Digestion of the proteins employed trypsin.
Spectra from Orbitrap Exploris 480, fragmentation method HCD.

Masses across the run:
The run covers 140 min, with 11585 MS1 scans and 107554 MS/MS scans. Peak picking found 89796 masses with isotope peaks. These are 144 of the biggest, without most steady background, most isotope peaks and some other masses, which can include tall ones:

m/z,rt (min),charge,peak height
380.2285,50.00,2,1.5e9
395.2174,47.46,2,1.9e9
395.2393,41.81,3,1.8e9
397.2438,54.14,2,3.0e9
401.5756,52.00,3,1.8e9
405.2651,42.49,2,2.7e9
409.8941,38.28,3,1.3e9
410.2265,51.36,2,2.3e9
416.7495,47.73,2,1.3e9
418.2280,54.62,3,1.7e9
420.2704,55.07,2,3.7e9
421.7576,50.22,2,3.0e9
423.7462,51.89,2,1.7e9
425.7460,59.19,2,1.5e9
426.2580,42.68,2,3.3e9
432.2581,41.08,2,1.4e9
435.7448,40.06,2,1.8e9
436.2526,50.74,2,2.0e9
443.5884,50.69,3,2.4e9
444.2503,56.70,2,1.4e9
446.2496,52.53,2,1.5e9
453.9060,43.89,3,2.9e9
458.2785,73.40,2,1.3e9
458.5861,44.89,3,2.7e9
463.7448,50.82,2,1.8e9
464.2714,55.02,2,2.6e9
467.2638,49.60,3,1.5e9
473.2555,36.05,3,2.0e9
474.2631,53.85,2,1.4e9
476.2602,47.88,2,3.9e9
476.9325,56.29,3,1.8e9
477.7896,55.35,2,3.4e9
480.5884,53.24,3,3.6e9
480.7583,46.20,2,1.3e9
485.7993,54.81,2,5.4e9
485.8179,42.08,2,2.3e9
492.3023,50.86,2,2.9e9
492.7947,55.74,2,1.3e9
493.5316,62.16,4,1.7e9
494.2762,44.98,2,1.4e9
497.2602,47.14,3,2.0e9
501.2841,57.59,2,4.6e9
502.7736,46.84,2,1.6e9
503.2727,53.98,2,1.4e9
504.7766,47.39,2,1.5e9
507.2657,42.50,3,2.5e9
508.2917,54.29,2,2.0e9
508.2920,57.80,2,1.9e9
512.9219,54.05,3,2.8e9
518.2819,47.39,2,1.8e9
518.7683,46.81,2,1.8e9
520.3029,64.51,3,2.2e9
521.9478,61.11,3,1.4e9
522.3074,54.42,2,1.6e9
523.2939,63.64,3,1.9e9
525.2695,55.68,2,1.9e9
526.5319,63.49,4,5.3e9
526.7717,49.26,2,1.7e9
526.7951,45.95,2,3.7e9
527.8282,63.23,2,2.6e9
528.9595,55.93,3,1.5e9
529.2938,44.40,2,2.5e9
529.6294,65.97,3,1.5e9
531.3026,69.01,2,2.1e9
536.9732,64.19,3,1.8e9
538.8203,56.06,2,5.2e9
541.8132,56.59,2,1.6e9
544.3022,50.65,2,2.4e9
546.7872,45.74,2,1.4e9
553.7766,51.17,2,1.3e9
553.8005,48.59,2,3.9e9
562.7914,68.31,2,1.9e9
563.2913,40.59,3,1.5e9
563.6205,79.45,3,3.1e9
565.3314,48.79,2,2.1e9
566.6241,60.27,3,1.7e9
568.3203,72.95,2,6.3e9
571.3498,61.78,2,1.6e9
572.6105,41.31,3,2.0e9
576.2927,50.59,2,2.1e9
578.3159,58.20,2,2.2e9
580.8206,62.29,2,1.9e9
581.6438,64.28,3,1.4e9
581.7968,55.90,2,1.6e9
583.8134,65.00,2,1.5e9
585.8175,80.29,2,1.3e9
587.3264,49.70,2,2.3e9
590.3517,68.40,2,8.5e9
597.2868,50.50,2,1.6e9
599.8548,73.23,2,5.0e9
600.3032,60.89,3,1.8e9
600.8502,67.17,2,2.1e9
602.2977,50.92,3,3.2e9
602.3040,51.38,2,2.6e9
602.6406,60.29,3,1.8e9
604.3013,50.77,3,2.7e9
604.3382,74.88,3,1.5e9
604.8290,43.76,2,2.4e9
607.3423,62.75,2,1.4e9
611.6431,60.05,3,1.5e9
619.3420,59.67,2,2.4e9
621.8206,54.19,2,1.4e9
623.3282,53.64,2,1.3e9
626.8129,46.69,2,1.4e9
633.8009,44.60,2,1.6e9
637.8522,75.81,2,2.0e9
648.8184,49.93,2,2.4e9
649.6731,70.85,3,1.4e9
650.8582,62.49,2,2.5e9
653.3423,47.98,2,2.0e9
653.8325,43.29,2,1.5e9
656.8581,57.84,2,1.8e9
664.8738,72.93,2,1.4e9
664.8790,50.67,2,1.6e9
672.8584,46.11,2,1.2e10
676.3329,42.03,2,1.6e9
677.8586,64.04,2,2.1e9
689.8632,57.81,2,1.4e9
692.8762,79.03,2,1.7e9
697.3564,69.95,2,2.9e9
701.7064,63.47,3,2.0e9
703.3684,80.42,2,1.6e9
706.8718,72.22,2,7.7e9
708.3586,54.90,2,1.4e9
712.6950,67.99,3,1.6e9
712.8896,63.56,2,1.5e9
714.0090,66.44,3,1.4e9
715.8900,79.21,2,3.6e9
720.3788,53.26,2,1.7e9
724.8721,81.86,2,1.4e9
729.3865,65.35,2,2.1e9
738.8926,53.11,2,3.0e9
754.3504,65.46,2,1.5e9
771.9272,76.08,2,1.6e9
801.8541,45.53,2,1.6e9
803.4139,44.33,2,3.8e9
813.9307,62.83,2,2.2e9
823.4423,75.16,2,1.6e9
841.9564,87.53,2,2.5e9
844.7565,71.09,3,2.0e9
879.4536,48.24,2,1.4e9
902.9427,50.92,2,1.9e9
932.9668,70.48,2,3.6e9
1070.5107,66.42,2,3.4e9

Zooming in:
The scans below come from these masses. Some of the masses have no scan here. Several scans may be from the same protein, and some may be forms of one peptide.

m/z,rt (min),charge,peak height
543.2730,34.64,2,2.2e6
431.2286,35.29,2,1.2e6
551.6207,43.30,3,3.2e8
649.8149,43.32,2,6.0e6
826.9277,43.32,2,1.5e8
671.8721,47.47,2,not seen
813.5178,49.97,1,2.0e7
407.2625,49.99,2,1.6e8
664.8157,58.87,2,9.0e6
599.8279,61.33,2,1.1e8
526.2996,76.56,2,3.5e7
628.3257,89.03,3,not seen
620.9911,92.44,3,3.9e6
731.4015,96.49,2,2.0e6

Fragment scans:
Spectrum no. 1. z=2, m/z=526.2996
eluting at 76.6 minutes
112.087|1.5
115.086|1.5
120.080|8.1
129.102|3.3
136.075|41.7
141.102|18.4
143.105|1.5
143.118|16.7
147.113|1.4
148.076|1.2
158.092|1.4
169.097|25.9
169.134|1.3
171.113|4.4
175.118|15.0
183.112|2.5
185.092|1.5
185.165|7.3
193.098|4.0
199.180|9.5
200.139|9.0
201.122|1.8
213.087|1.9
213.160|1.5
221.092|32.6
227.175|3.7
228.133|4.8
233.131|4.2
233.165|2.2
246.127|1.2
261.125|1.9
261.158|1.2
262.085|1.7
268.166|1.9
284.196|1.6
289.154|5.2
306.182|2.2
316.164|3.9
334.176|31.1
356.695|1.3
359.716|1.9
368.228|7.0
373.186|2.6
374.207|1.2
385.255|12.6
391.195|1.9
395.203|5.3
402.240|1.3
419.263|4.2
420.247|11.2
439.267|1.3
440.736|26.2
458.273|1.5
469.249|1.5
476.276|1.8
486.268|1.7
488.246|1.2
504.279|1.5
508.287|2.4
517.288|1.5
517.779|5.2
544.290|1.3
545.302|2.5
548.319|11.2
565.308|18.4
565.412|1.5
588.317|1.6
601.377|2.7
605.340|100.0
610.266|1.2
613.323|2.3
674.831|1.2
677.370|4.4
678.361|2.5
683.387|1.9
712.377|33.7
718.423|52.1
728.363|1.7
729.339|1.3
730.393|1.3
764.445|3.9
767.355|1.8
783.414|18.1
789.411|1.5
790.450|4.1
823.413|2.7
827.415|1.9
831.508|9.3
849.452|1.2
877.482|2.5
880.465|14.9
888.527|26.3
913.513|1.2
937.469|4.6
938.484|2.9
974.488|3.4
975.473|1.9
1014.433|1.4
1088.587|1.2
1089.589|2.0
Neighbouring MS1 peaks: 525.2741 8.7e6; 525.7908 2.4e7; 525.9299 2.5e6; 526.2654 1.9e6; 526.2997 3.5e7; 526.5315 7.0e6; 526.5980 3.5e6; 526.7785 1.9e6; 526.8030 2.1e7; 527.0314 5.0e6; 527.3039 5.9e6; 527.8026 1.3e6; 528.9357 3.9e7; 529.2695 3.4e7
Peptide candidates: {"YGLIGYPLR": "secure, 99%"}
Source protein: Shikimate dehydrogenase (EAJ06_20355, A0A4Q5H7D0, Bacteroides intestinalis)
Ions assigned: 175.12 y1 | 385.26 y3 | 548.32 y4 | 605.34 y5 | 718.42 y6 | 359.72 y6++ | 831.51 y7 | 888.53 y8 | 221.09 b2 | 334.18 b3 | 504.28 b5 | 877.48 b8 | 158.09 y1-NH3 | 368.23 y3-NH3 | 588.32 y5-NH3 | 316.16 b3-H2O | 486.27 b5-H2O | 193.10 a2 | 306.18 a3 | 199.18 int. LI-CO | 227.18 int. LI | 261.13 int. YP | 284.20 int. GLI | 374.21 int. YPL | 112.09 imm R-NH3 | 136.08 imm Y
Looks chimeric with: GLPAFGIYGR (2+, m/z 525.79): 171.11 b2 | 268.17 b3 | 395.20 y3 | 508.29 y4 | 565.31 y5 | 712.38 y6 | 783.41 y7 | 880.47 y8

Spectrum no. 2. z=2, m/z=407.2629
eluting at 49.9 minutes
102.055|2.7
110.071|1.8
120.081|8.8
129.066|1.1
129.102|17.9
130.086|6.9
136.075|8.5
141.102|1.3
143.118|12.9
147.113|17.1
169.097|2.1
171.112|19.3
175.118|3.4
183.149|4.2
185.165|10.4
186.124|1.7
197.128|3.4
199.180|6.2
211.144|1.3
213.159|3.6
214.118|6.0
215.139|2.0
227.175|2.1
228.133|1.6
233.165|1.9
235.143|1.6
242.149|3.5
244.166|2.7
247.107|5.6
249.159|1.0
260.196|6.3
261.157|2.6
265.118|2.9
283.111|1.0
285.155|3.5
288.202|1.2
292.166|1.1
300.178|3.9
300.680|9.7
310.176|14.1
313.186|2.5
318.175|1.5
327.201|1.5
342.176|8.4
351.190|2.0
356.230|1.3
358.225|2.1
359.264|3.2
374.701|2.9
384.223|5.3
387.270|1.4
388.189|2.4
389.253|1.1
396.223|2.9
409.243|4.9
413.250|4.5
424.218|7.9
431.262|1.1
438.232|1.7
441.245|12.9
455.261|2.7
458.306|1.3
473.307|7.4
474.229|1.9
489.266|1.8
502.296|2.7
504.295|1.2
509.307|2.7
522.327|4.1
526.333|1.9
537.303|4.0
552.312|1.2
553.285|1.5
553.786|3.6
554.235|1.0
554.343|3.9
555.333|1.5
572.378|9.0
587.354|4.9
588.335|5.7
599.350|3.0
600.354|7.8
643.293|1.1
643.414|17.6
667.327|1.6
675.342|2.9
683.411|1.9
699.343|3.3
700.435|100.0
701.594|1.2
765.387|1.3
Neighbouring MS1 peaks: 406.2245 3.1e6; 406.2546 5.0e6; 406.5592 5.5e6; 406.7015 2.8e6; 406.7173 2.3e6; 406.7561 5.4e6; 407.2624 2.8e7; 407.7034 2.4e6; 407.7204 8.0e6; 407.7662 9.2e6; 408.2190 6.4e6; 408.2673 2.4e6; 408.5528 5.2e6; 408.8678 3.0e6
Peptide candidates: {"IGAVNVIK": "secure, 98%"}
Source protein: Shikimate dehydrogenase (EAJ06_20355, A0A4Q5H7D0, Bacteroides intestinalis)
Ions assigned: 147.11 y1 | 260.20 y2 | 359.26 y3 | 473.31 y4 | 572.38 y5 | 643.41 y6 | 700.44 y7 | 171.11 b2 | 242.15 b3 | 455.26 b5 | 129.10 y1-H2O | 130.09 y1-NH3 | 683.41 y7-NH3 | 438.23 b5-NH3 | 537.30 b6-NH3 | 143.12 a2 | 129.07 int. GA | 185.17 int. VI-CO | 186.12 int. VN-CO | 213.16 int. VI | 214.12 int. VN | 228.13 int. GAV | 285.16 int. AVN | 313.19 int. VNV | 327.20 int. NVI | 342.18 int. GAVN | 384.22 int. AVNV

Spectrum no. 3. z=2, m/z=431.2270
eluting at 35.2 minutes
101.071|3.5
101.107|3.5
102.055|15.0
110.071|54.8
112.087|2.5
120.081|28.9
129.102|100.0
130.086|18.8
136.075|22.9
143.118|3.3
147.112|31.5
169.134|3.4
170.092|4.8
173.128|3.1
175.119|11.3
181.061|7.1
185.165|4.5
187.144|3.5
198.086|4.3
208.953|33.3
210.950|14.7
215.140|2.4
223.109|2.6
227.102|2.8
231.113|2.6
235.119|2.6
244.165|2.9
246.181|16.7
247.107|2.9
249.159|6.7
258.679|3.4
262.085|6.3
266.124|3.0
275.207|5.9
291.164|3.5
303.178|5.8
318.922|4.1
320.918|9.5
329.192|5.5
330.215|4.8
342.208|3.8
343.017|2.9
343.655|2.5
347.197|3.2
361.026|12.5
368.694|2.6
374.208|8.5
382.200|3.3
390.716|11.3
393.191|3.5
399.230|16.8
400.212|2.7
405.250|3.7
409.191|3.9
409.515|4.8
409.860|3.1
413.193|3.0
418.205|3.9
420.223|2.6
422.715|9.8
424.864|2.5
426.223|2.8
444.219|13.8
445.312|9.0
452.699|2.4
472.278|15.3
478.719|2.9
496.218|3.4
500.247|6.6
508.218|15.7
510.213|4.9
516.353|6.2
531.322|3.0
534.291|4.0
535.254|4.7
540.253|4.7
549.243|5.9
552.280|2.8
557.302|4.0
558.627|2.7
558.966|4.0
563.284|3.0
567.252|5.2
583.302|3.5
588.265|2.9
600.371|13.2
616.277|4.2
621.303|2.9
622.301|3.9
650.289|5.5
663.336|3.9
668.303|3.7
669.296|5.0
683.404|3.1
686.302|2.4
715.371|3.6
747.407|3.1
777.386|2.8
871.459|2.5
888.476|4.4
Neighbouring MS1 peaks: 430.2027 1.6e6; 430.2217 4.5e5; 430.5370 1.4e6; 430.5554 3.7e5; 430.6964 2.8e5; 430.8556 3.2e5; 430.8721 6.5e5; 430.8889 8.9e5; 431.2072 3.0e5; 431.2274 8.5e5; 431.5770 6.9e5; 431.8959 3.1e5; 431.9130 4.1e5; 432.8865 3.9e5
Peptide candidates: not identified
Seems to contain ions of: AGHTEATIDM[Oxidation]AR (3+, m/z 430.20): 175.12 y1 | 266.12 b3 | 393.19 y3 | 496.22 b5 | 508.22 y4 | 567.25 b6 | 621.30 y5 | 668.30 b7

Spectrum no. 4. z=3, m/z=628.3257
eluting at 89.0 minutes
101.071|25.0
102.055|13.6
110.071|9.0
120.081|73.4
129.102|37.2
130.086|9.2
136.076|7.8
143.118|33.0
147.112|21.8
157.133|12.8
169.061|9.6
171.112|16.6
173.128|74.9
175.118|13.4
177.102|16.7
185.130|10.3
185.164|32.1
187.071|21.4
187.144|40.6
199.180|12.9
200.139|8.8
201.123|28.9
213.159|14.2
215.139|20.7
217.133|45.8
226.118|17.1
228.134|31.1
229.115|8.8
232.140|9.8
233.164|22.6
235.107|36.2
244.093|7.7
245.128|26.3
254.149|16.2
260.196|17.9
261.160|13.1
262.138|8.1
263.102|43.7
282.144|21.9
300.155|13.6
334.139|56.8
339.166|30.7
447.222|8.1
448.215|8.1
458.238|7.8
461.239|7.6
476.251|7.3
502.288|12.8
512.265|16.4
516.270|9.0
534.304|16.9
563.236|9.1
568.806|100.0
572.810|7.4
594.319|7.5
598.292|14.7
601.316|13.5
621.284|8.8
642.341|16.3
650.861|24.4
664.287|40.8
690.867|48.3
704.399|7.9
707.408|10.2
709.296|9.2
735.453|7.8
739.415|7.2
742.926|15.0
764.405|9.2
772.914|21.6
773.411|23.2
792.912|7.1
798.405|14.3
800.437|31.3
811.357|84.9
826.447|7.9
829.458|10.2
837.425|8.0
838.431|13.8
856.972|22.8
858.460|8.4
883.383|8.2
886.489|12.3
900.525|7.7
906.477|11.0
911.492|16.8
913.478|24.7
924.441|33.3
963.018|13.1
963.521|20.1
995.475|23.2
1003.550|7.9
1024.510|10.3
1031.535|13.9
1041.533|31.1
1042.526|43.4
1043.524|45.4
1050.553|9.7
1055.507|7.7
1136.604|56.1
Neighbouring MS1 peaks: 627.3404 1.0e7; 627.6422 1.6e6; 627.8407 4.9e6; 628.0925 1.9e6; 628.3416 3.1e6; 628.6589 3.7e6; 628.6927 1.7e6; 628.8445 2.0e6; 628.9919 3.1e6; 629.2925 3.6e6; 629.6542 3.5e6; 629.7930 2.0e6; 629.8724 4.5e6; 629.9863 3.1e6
Peptide candidates: no reliable match
Seems to contain ions of: DFALFTDTDGR (2+, m/z 629.29): 175.12 y1 | 232.14 y2 | 263.10 b2 | 334.14 b3 | 447.22 b4 | 448.22 y4 | 664.29 y6 | 811.36 y7 | 924.44 y8 | 995.48 y9

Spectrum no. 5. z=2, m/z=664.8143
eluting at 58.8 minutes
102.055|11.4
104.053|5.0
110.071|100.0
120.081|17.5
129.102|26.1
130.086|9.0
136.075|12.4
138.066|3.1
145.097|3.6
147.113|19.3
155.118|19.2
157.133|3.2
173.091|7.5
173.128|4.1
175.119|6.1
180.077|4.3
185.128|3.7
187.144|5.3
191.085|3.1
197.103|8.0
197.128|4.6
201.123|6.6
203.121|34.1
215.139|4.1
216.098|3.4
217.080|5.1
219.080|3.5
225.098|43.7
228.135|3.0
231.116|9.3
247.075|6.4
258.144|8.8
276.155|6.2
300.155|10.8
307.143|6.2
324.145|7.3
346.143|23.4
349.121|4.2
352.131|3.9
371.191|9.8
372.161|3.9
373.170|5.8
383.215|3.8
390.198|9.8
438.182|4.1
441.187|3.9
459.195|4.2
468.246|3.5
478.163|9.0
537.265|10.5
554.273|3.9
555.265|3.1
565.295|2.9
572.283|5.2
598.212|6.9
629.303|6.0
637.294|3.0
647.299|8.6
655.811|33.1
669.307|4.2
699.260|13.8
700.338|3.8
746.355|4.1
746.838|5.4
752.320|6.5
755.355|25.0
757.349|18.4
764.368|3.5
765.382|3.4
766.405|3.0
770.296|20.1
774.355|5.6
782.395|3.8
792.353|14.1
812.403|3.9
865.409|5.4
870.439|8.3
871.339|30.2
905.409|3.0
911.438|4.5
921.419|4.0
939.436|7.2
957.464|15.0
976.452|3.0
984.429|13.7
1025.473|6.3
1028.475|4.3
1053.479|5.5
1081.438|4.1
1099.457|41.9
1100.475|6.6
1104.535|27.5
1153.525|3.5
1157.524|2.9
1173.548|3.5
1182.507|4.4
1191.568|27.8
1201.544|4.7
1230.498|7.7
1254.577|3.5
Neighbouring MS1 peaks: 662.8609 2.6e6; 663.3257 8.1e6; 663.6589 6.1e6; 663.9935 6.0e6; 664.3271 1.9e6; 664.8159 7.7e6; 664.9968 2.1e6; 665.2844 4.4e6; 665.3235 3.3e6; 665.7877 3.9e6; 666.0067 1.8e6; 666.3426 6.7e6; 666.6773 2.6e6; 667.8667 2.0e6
Peptide candidates: {"HSFSIGYFNEK": "secure, 99%"}
Source protein: Shikimate dehydrogenase (EAJ06_20355, A0A4Q5H7D0, Bacteroides intestinalis)
Ions assigned: 147.11 y1 | 276.16 y2 | 390.20 y3 | 537.27 y4 | 757.35 y6 | 870.44 y7 | 957.46 y8 | 1104.54 y9 | 1191.57 y10 | 225.10 b2 | 459.20 b4 | 572.28 b5 | 629.30 b6 | 939.44 b8 | 1053.48 b9 | 1182.51 b10 | 129.10 y1-H2O | 130.09 y1-NH3 | 258.14 y2-H2O | 373.17 y3-NH3 | 1173.55 y10-H2O | 441.19 b4-H2O | 554.27 b5-H2O | 774.36 b7-H2O | 921.42 b8-H2O | 197.10 a2 | 911.44 a8 | 655.81 precursor-H2O++ | 173.13 int. SI-CO | 201.12 int. SI | 102.06 imm E | 110.07 imm H | 120.08 imm F | 136.08 imm Y
Looks chimeric with: VMDLTATC[Carbamidomethyl]MC[Carbamidomethyl]K (2+, m/z 665.29): 231.12 b2 | 307.14 y2 | 346.14 b3 | 438.18 y3 | 598.21 y4 | 699.26 y5 | 770.30 y6 | 984.43 y8 | 1099.46 y9 | 1230.50 y10

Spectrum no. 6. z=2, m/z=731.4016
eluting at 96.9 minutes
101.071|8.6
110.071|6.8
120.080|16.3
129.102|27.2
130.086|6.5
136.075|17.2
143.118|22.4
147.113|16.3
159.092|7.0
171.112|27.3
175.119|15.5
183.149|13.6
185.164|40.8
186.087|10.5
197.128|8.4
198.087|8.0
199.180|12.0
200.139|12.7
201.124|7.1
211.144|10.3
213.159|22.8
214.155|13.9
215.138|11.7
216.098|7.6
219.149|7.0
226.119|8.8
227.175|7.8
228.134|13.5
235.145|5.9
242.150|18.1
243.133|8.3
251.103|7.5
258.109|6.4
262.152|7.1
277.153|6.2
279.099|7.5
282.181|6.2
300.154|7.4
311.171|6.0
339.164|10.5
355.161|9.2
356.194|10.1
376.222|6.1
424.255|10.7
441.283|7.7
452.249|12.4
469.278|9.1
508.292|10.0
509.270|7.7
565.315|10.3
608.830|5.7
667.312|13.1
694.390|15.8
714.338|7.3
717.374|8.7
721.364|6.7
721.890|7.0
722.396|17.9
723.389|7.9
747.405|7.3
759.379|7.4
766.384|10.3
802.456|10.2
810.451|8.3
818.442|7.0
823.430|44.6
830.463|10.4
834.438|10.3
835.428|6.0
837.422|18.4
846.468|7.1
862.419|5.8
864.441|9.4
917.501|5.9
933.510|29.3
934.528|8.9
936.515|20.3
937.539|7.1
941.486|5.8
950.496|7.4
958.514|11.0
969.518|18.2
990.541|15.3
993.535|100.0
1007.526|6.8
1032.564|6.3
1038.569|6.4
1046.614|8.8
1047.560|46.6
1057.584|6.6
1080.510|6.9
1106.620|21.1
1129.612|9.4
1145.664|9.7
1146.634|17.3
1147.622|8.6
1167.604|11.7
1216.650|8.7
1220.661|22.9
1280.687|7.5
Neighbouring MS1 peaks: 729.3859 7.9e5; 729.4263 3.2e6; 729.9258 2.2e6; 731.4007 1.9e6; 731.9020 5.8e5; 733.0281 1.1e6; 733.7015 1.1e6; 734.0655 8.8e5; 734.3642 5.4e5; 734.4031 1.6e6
Peptide candidates: {"GLANLGIESVFVSR": "probable, 90%"}
Source protein: Shikimate dehydrogenase (EAJ06_20355, A0A4Q5H7D0, Bacteroides intestinalis)
Ions assigned: 175.12 y1 | 262.15 y2 | 508.29 y4 | 694.39 y6 | 823.43 y7 | 936.52 y8 | 993.54 y9 | 1106.62 y10 | 1220.66 y11 | 171.11 b2 | 242.15 b3 | 356.19 b4 | 469.28 b5 | 339.16 b4-NH3 | 452.25 b5-NH3 | 509.27 b6-NH3 | 143.12 a2 | 214.16 a3 | 441.28 a5 | 722.40 precursor-H2O++ | 300.15 int. GIE | 120.08 imm F

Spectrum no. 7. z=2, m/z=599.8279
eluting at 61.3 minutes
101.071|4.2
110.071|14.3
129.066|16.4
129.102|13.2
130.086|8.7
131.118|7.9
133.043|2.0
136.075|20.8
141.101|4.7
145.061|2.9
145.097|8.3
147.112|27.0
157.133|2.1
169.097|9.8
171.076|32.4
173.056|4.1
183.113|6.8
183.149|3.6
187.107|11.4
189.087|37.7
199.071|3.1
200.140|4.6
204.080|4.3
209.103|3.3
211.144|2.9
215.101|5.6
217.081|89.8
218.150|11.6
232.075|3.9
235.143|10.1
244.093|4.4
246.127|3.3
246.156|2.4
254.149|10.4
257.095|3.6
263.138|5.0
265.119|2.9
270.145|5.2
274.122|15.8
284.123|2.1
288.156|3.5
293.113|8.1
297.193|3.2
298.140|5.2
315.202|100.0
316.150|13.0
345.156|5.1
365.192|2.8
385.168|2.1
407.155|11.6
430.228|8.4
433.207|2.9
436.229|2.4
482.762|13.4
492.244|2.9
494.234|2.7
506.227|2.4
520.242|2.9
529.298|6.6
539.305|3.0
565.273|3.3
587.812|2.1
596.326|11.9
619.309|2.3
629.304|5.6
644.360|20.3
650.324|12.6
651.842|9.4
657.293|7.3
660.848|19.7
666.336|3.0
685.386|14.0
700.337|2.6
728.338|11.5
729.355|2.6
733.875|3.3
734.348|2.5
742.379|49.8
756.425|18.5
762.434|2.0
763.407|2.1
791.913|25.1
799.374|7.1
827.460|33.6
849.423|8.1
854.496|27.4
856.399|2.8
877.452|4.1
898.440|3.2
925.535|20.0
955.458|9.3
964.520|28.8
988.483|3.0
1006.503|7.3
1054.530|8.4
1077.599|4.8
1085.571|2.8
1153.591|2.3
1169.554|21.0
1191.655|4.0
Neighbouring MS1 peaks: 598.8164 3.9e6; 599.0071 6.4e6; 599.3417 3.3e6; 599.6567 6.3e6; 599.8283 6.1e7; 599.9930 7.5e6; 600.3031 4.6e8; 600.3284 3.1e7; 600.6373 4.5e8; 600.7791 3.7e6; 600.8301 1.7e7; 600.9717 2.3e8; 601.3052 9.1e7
Peptide candidates: {"IC[Carbamidomethyl]APIPAESIK": "probable, 90%"}
Source protein: Alanine--tRNA ligase (alaS, A0AAQ0LNU2, Bacteroides intestinalis)
Ions assigned: 147.11 y1 | 644.36 y6 | 854.50 y8 | 925.54 y9 | 1085.57 y10 | 274.12 b2 | 345.16 b3 | 129.10 y1-H2O | 130.09 y1-NH3 | 529.30 y5-H2O | 246.13 a2 | 133.04 imm C(cam)
Looks chimeric with: TDVYENLHAAGVVDPAK (3+, m/z 600.30): 217.08 b2 | 218.15 y2 | 315.20 y3 | 316.15 b3 | 430.23 y4 | 685.39 y7 | 756.43 y8 | 827.46 y9 | 964.52 y10 | 1077.60 y11

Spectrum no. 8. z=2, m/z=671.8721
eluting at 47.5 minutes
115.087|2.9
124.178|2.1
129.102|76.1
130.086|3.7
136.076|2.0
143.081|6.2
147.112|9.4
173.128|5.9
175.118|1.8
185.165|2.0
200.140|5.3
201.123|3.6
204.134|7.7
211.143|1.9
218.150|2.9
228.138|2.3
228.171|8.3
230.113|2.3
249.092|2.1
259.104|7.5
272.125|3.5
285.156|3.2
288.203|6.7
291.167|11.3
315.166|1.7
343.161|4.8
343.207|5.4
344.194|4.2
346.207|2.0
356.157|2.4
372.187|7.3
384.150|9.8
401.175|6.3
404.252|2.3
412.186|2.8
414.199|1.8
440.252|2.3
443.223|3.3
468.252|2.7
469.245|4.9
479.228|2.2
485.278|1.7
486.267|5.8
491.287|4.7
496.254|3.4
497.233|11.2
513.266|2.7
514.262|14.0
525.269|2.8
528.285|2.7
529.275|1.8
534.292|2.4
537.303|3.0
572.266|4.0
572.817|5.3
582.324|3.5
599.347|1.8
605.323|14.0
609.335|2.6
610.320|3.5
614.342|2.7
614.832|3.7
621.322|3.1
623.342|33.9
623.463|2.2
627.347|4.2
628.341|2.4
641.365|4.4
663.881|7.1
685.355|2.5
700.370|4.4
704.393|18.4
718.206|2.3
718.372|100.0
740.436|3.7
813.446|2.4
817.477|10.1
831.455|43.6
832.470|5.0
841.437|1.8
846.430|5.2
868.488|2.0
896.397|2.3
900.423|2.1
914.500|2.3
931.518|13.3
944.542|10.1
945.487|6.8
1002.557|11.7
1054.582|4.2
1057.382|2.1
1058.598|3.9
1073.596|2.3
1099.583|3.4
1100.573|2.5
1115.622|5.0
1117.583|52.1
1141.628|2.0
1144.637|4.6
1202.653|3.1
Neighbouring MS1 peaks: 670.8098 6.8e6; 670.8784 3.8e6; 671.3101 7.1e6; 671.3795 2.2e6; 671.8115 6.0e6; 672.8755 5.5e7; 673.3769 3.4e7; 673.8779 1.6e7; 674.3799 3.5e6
Peptide candidates: unknown
Seems to contain ions of: AASGNIIPSSTGAAK (2+, m/z 672.85): 143.08 b2 | 147.11 y1 | 218.15 y2 | 230.11 b3 | 346.21 y4 | 401.18 b5 | 514.26 b6 | 534.29 y6 | 621.32 y7 | 627.35 b7 | 718.37 y8 | 831.46 y9 | 944.54 y10

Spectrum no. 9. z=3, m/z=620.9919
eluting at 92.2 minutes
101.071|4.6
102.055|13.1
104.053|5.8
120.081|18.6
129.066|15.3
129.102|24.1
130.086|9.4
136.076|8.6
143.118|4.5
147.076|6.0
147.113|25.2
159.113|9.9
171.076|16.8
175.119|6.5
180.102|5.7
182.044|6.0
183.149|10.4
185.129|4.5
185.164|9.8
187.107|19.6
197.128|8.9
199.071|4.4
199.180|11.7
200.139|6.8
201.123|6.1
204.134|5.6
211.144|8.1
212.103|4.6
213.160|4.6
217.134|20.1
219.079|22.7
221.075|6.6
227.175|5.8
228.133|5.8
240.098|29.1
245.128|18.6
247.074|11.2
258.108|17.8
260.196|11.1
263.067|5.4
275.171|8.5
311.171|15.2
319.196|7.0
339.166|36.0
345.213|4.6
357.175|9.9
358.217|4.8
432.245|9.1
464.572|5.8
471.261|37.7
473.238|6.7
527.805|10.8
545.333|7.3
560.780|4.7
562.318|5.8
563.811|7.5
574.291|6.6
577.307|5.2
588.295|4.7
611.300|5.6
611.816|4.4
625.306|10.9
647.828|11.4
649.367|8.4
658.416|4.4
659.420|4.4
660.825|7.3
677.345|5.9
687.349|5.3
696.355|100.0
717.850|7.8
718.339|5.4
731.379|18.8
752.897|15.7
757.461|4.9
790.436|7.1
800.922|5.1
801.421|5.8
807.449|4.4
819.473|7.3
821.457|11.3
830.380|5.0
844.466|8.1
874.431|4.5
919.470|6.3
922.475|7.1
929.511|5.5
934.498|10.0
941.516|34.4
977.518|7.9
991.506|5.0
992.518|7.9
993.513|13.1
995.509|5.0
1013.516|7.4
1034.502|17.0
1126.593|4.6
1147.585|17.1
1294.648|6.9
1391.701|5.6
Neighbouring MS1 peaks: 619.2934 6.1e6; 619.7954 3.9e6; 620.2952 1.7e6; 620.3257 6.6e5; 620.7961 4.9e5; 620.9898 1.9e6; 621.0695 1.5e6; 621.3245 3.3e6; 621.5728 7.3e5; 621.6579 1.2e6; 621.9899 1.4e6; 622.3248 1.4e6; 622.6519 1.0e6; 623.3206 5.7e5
Peptide candidates: {"EQVIPFLDELDKDTAK": "secure, 99%"}
Source protein: Shikimate dehydrogenase (EAJ06_20355, A0A4Q5H7D0, Bacteroides intestinalis)
Ions assigned: 147.11 y1 | 319.20 y3 | 562.32 y5 | 677.35 y6 | 790.44 y7 | 919.47 y8 | 1034.50 y9 | 1147.59 y10 | 574.29 y10++ | 1294.65 y11 | 647.83 y11++ | 1391.70 y12 | 696.36 y12++ | 752.90 y13++ | 258.11 b2 | 357.18 b3 | 129.10 y1-H2O | 130.09 y1-NH3 | 200.14 y2-H2O | 201.12 y2-NH3 | 687.35 y12-H2O++ | 240.10 b2-H2O | 339.17 b3-H2O | 102.06 a1 | 473.24 int. PFLD | 101.07 imm Q | 120.08 imm F
Looks chimeric with: VDHKLEVPSDEANLDGLNFLAGK (4+, m/z 621.07): 204.13 y2 | 275.17 y3 | 649.37 y6 | 819.47 y8 | 934.50 y9

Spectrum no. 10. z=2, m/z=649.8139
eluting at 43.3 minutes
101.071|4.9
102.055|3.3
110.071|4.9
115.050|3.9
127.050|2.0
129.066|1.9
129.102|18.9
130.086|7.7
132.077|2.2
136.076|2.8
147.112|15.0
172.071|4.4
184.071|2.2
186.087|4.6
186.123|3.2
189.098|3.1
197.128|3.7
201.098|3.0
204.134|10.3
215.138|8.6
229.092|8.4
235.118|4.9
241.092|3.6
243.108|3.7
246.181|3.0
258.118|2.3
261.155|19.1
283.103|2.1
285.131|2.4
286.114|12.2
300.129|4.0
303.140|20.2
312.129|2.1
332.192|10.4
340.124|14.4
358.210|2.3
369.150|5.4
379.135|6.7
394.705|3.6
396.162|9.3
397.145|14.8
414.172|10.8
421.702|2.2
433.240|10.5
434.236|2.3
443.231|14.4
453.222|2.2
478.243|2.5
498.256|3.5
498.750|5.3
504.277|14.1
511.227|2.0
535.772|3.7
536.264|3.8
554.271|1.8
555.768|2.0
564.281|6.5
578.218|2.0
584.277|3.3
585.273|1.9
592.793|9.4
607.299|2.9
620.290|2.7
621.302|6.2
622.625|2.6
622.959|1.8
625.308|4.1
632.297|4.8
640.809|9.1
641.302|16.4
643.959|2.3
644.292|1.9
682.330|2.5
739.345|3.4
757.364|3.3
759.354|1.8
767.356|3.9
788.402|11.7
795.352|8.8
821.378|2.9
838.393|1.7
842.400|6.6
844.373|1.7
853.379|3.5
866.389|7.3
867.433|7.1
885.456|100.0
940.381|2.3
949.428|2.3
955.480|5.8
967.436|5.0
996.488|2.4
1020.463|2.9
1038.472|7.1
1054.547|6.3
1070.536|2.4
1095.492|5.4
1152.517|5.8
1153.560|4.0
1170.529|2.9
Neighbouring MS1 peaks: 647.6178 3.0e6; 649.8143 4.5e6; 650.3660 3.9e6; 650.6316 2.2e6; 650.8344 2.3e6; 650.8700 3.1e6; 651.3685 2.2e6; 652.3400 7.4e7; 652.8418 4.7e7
Peptide candidates: {"GGGGGQPHFATAGGK": "secure, 99%"}
Source protein: Alanine--tRNA ligase (alaS, A0AAQ0LNU2, Bacteroides intestinalis)
Ions assigned: 147.11 y1 | 204.13 y2 | 261.16 y3 | 332.19 y4 | 433.24 y5 | 504.28 y6 | 788.40 y8 | 394.71 y8++ | 885.46 y9 | 443.23 y9++ | 1070.54 y11 | 535.77 y11++ | 564.28 y12++ | 592.79 y13++ | 621.30 y14++ | 115.05 b2 | 172.07 b3 | 229.09 b4 | 286.11 b5 | 414.17 b6 | 511.23 b7 | 795.35 b9 | 866.39 b10 | 967.44 b11 | 1038.47 b12 | 1095.49 b13 | 1152.52 b14 | 129.10 y1-H2O | 130.09 y1-NH3 | 186.12 y2-H2O | 996.49 y10-NH3 | 498.26 y10-H2O++ | 498.75 y10-NH3++ | 555.77 y12-NH3++ | 584.28 y13-NH3++ | 396.16 b6-H2O | 397.15 b6-NH3 | 949.43 b11-H2O | 1020.46 b12-H2O | 201.10 a4 | 258.12 a5 | 767.36 a9 | 838.39 a10 | 640.81 precursor-H2O++ | 641.30 precursor-NH3++ | 129.07 int. AG | 186.09 int. GQ | 235.12 int. PH | 243.11 int. GGQ | 300.13 int. GGGQ | 453.22 int. PHFA | 554.27 int. PHFAT | 625.31 int. PHFATA | 101.07 imm Q | 110.07 imm H

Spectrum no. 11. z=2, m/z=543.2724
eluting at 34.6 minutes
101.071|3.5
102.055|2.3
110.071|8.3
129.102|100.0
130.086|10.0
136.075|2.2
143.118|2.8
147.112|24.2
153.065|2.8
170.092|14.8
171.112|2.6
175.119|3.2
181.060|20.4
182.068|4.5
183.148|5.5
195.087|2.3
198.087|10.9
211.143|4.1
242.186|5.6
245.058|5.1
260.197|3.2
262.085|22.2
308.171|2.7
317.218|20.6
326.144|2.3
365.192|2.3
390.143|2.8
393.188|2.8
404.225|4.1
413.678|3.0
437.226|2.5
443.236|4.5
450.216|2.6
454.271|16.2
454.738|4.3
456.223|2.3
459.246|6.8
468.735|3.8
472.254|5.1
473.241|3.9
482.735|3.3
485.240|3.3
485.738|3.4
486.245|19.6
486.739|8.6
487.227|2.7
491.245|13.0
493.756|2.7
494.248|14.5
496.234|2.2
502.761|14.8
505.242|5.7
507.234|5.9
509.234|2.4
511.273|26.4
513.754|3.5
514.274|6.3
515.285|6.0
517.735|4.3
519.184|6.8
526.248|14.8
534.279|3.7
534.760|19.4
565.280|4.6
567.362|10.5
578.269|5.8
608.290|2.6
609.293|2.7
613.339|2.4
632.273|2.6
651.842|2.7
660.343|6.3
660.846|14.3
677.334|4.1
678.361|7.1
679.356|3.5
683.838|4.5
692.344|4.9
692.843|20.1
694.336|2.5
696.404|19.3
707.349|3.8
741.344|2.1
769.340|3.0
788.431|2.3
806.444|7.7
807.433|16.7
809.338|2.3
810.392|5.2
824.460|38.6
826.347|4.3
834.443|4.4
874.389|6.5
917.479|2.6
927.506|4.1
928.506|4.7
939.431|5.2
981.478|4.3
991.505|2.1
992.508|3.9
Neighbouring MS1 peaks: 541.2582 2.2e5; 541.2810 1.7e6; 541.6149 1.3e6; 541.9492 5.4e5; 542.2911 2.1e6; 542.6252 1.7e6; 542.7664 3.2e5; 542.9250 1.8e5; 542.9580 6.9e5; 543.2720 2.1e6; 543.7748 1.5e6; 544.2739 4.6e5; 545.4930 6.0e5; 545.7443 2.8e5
Peptide candidates: {"NM[Oxidation]QEIHGIK": "secure, 99%"}
Source protein: Alanine--tRNA ligase (alaS, A0AAQ0LNU2, Bacteroides intestinalis)
Ions assigned: 147.11 y1 | 260.20 y2 | 317.22 y3 | 454.27 y4 | 567.36 y5 | 696.40 y6 | 824.46 y7 | 486.25 y8++ | 262.09 b2 | 390.14 b3 | 519.18 b4 | 632.27 b5 | 826.35 b7 | 413.68 b7++ | 939.43 b8 | 129.10 y1-H2O | 130.09 y1-NH3 | 242.19 y2-H2O | 806.44 y7-H2O | 807.43 y7-NH3 | 404.23 y7-NH3++ | 198.09 b2-CH4SO | 245.06 b2-NH3 | 326.14 b3-CH4SO | 511.27 precursor-CH4SO++ | 534.76 precursor-NH3++ | 308.17 int. IHG | 101.07 imm Q | 102.06 imm E | 110.07 imm H

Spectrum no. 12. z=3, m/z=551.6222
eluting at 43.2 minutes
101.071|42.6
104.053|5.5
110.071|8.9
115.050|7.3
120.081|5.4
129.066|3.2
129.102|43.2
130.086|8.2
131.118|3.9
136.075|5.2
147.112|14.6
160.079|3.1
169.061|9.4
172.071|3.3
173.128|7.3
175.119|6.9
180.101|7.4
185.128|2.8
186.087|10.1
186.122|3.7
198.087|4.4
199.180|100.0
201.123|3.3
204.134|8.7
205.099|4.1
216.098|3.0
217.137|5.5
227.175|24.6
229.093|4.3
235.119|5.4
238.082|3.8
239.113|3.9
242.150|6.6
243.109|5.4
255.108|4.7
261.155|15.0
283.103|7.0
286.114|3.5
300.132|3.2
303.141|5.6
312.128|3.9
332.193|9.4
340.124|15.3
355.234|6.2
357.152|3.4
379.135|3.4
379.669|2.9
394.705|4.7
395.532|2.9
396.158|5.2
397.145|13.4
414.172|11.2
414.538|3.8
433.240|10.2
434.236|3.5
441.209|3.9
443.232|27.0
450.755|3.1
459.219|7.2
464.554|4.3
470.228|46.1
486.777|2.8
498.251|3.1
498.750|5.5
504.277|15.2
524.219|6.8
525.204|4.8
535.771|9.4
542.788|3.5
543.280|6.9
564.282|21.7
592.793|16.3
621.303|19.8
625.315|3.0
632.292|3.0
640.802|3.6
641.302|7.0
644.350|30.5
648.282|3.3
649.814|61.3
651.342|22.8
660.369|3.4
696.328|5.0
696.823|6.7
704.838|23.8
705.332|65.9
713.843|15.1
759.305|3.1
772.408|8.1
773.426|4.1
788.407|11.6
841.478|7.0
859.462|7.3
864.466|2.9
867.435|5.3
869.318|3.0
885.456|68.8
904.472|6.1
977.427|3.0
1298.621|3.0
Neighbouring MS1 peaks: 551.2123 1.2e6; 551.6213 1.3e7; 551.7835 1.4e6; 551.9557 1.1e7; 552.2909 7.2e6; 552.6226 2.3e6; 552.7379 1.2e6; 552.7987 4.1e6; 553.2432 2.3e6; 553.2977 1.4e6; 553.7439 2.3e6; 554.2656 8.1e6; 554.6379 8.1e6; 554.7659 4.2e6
Compared with scan 10, the neutral mass is about 354.23 Da heavier. The two peak together, so the shorter may have broken off the longer in the ion source. Recurring here: that scan's y8, y8++, y9, y9++, y11++, y12++, y13++ and y14++.
Peptide candidates: {"LIQGGGGGQPHFATAGGK": "secure, 99%"}
Source protein: Alanine--tRNA ligase (alaS, A0AAQ0LNU2, Bacteroides intestinalis)
Ions assigned: 147.11 y1 | 204.13 y2 | 261.16 y3 | 332.19 y4 | 433.24 y5 | 504.28 y6 | 651.34 y7 | 788.41 y8 | 394.71 y8++ | 885.46 y9 | 443.23 y9++ | 535.77 y11++ | 564.28 y12++ | 592.79 y13++ | 621.30 y14++ | 1298.62 y15 | 649.81 y15++ | 713.84 y16++ | 227.18 b2 | 355.23 b3 | 129.10 y1-H2O | 130.09 y1-NH3 | 186.12 y2-H2O | 498.25 y10-H2O++ | 498.75 y10-NH3++ | 641.30 y15-NH3++ | 704.84 y16-H2O++ | 705.33 y16-NH3++ | 199.18 a2 | 115.05 int. GG | 129.07 int. AG | 172.07 int. GGG | 186.09 int. QG | 229.09 int. GGGG | 235.12 int. PH | 242.15 int. IQ | 243.11 int. QGG | 300.13 int. QGGG | 101.07 imm Q | 110.07 imm H | 120.08 imm F

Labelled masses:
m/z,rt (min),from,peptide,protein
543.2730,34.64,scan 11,NM[Oxidation]QEIHGIK,alaS
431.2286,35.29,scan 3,unassigned,-
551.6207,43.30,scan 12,LIQGGGGGQPHFATAGGK,alaS
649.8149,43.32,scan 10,GGGGGQPHFATAGGK,alaS
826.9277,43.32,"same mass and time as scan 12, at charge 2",LIQGGGGGQPHFATAGGK,alaS
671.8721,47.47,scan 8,unassigned,-
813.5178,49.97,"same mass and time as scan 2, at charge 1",IGAVNVIK,Shikimate dehydrogenase (A0A4Q5H7D0)
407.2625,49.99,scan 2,IGAVNVIK,Shikimate dehydrogenase (A0A4Q5H7D0)
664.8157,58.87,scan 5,HSFSIGYFNEK,Shikimate dehydrogenase (A0A4Q5H7D0)
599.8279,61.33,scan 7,IC[Carbamidomethyl]APIPAESIK,alaS
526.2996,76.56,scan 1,YGLIGYPLR,Shikimate dehydrogenase (A0A4Q5H7D0)
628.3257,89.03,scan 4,unassigned,-
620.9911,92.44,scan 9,EQVIPFLDELDKDTAK,Shikimate dehydrogenase (A0A4Q5H7D0)
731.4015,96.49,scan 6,GLANLGIESVFVSR,Shikimate dehydrogenase (A0A4Q5H7D0)

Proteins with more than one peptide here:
- Scans 1, 2, 5, 6 and 9: 5 peptides of Shikimate dehydrogenase (EAJ06_20355, A0A4Q5H7D0, Bacteroides intestinalis). These scans cover residues 4-23, 65-88 and 139-152 of its 248 residues.
- Scans 7, 10, 11 and 12: 4 peptides of Alanine--tRNA ligase (alaS, A0AAQ0LNU2, Bacteroides intestinalis). These scans cover residues 762-770, 774-784 and 837-854 of its 872 residues.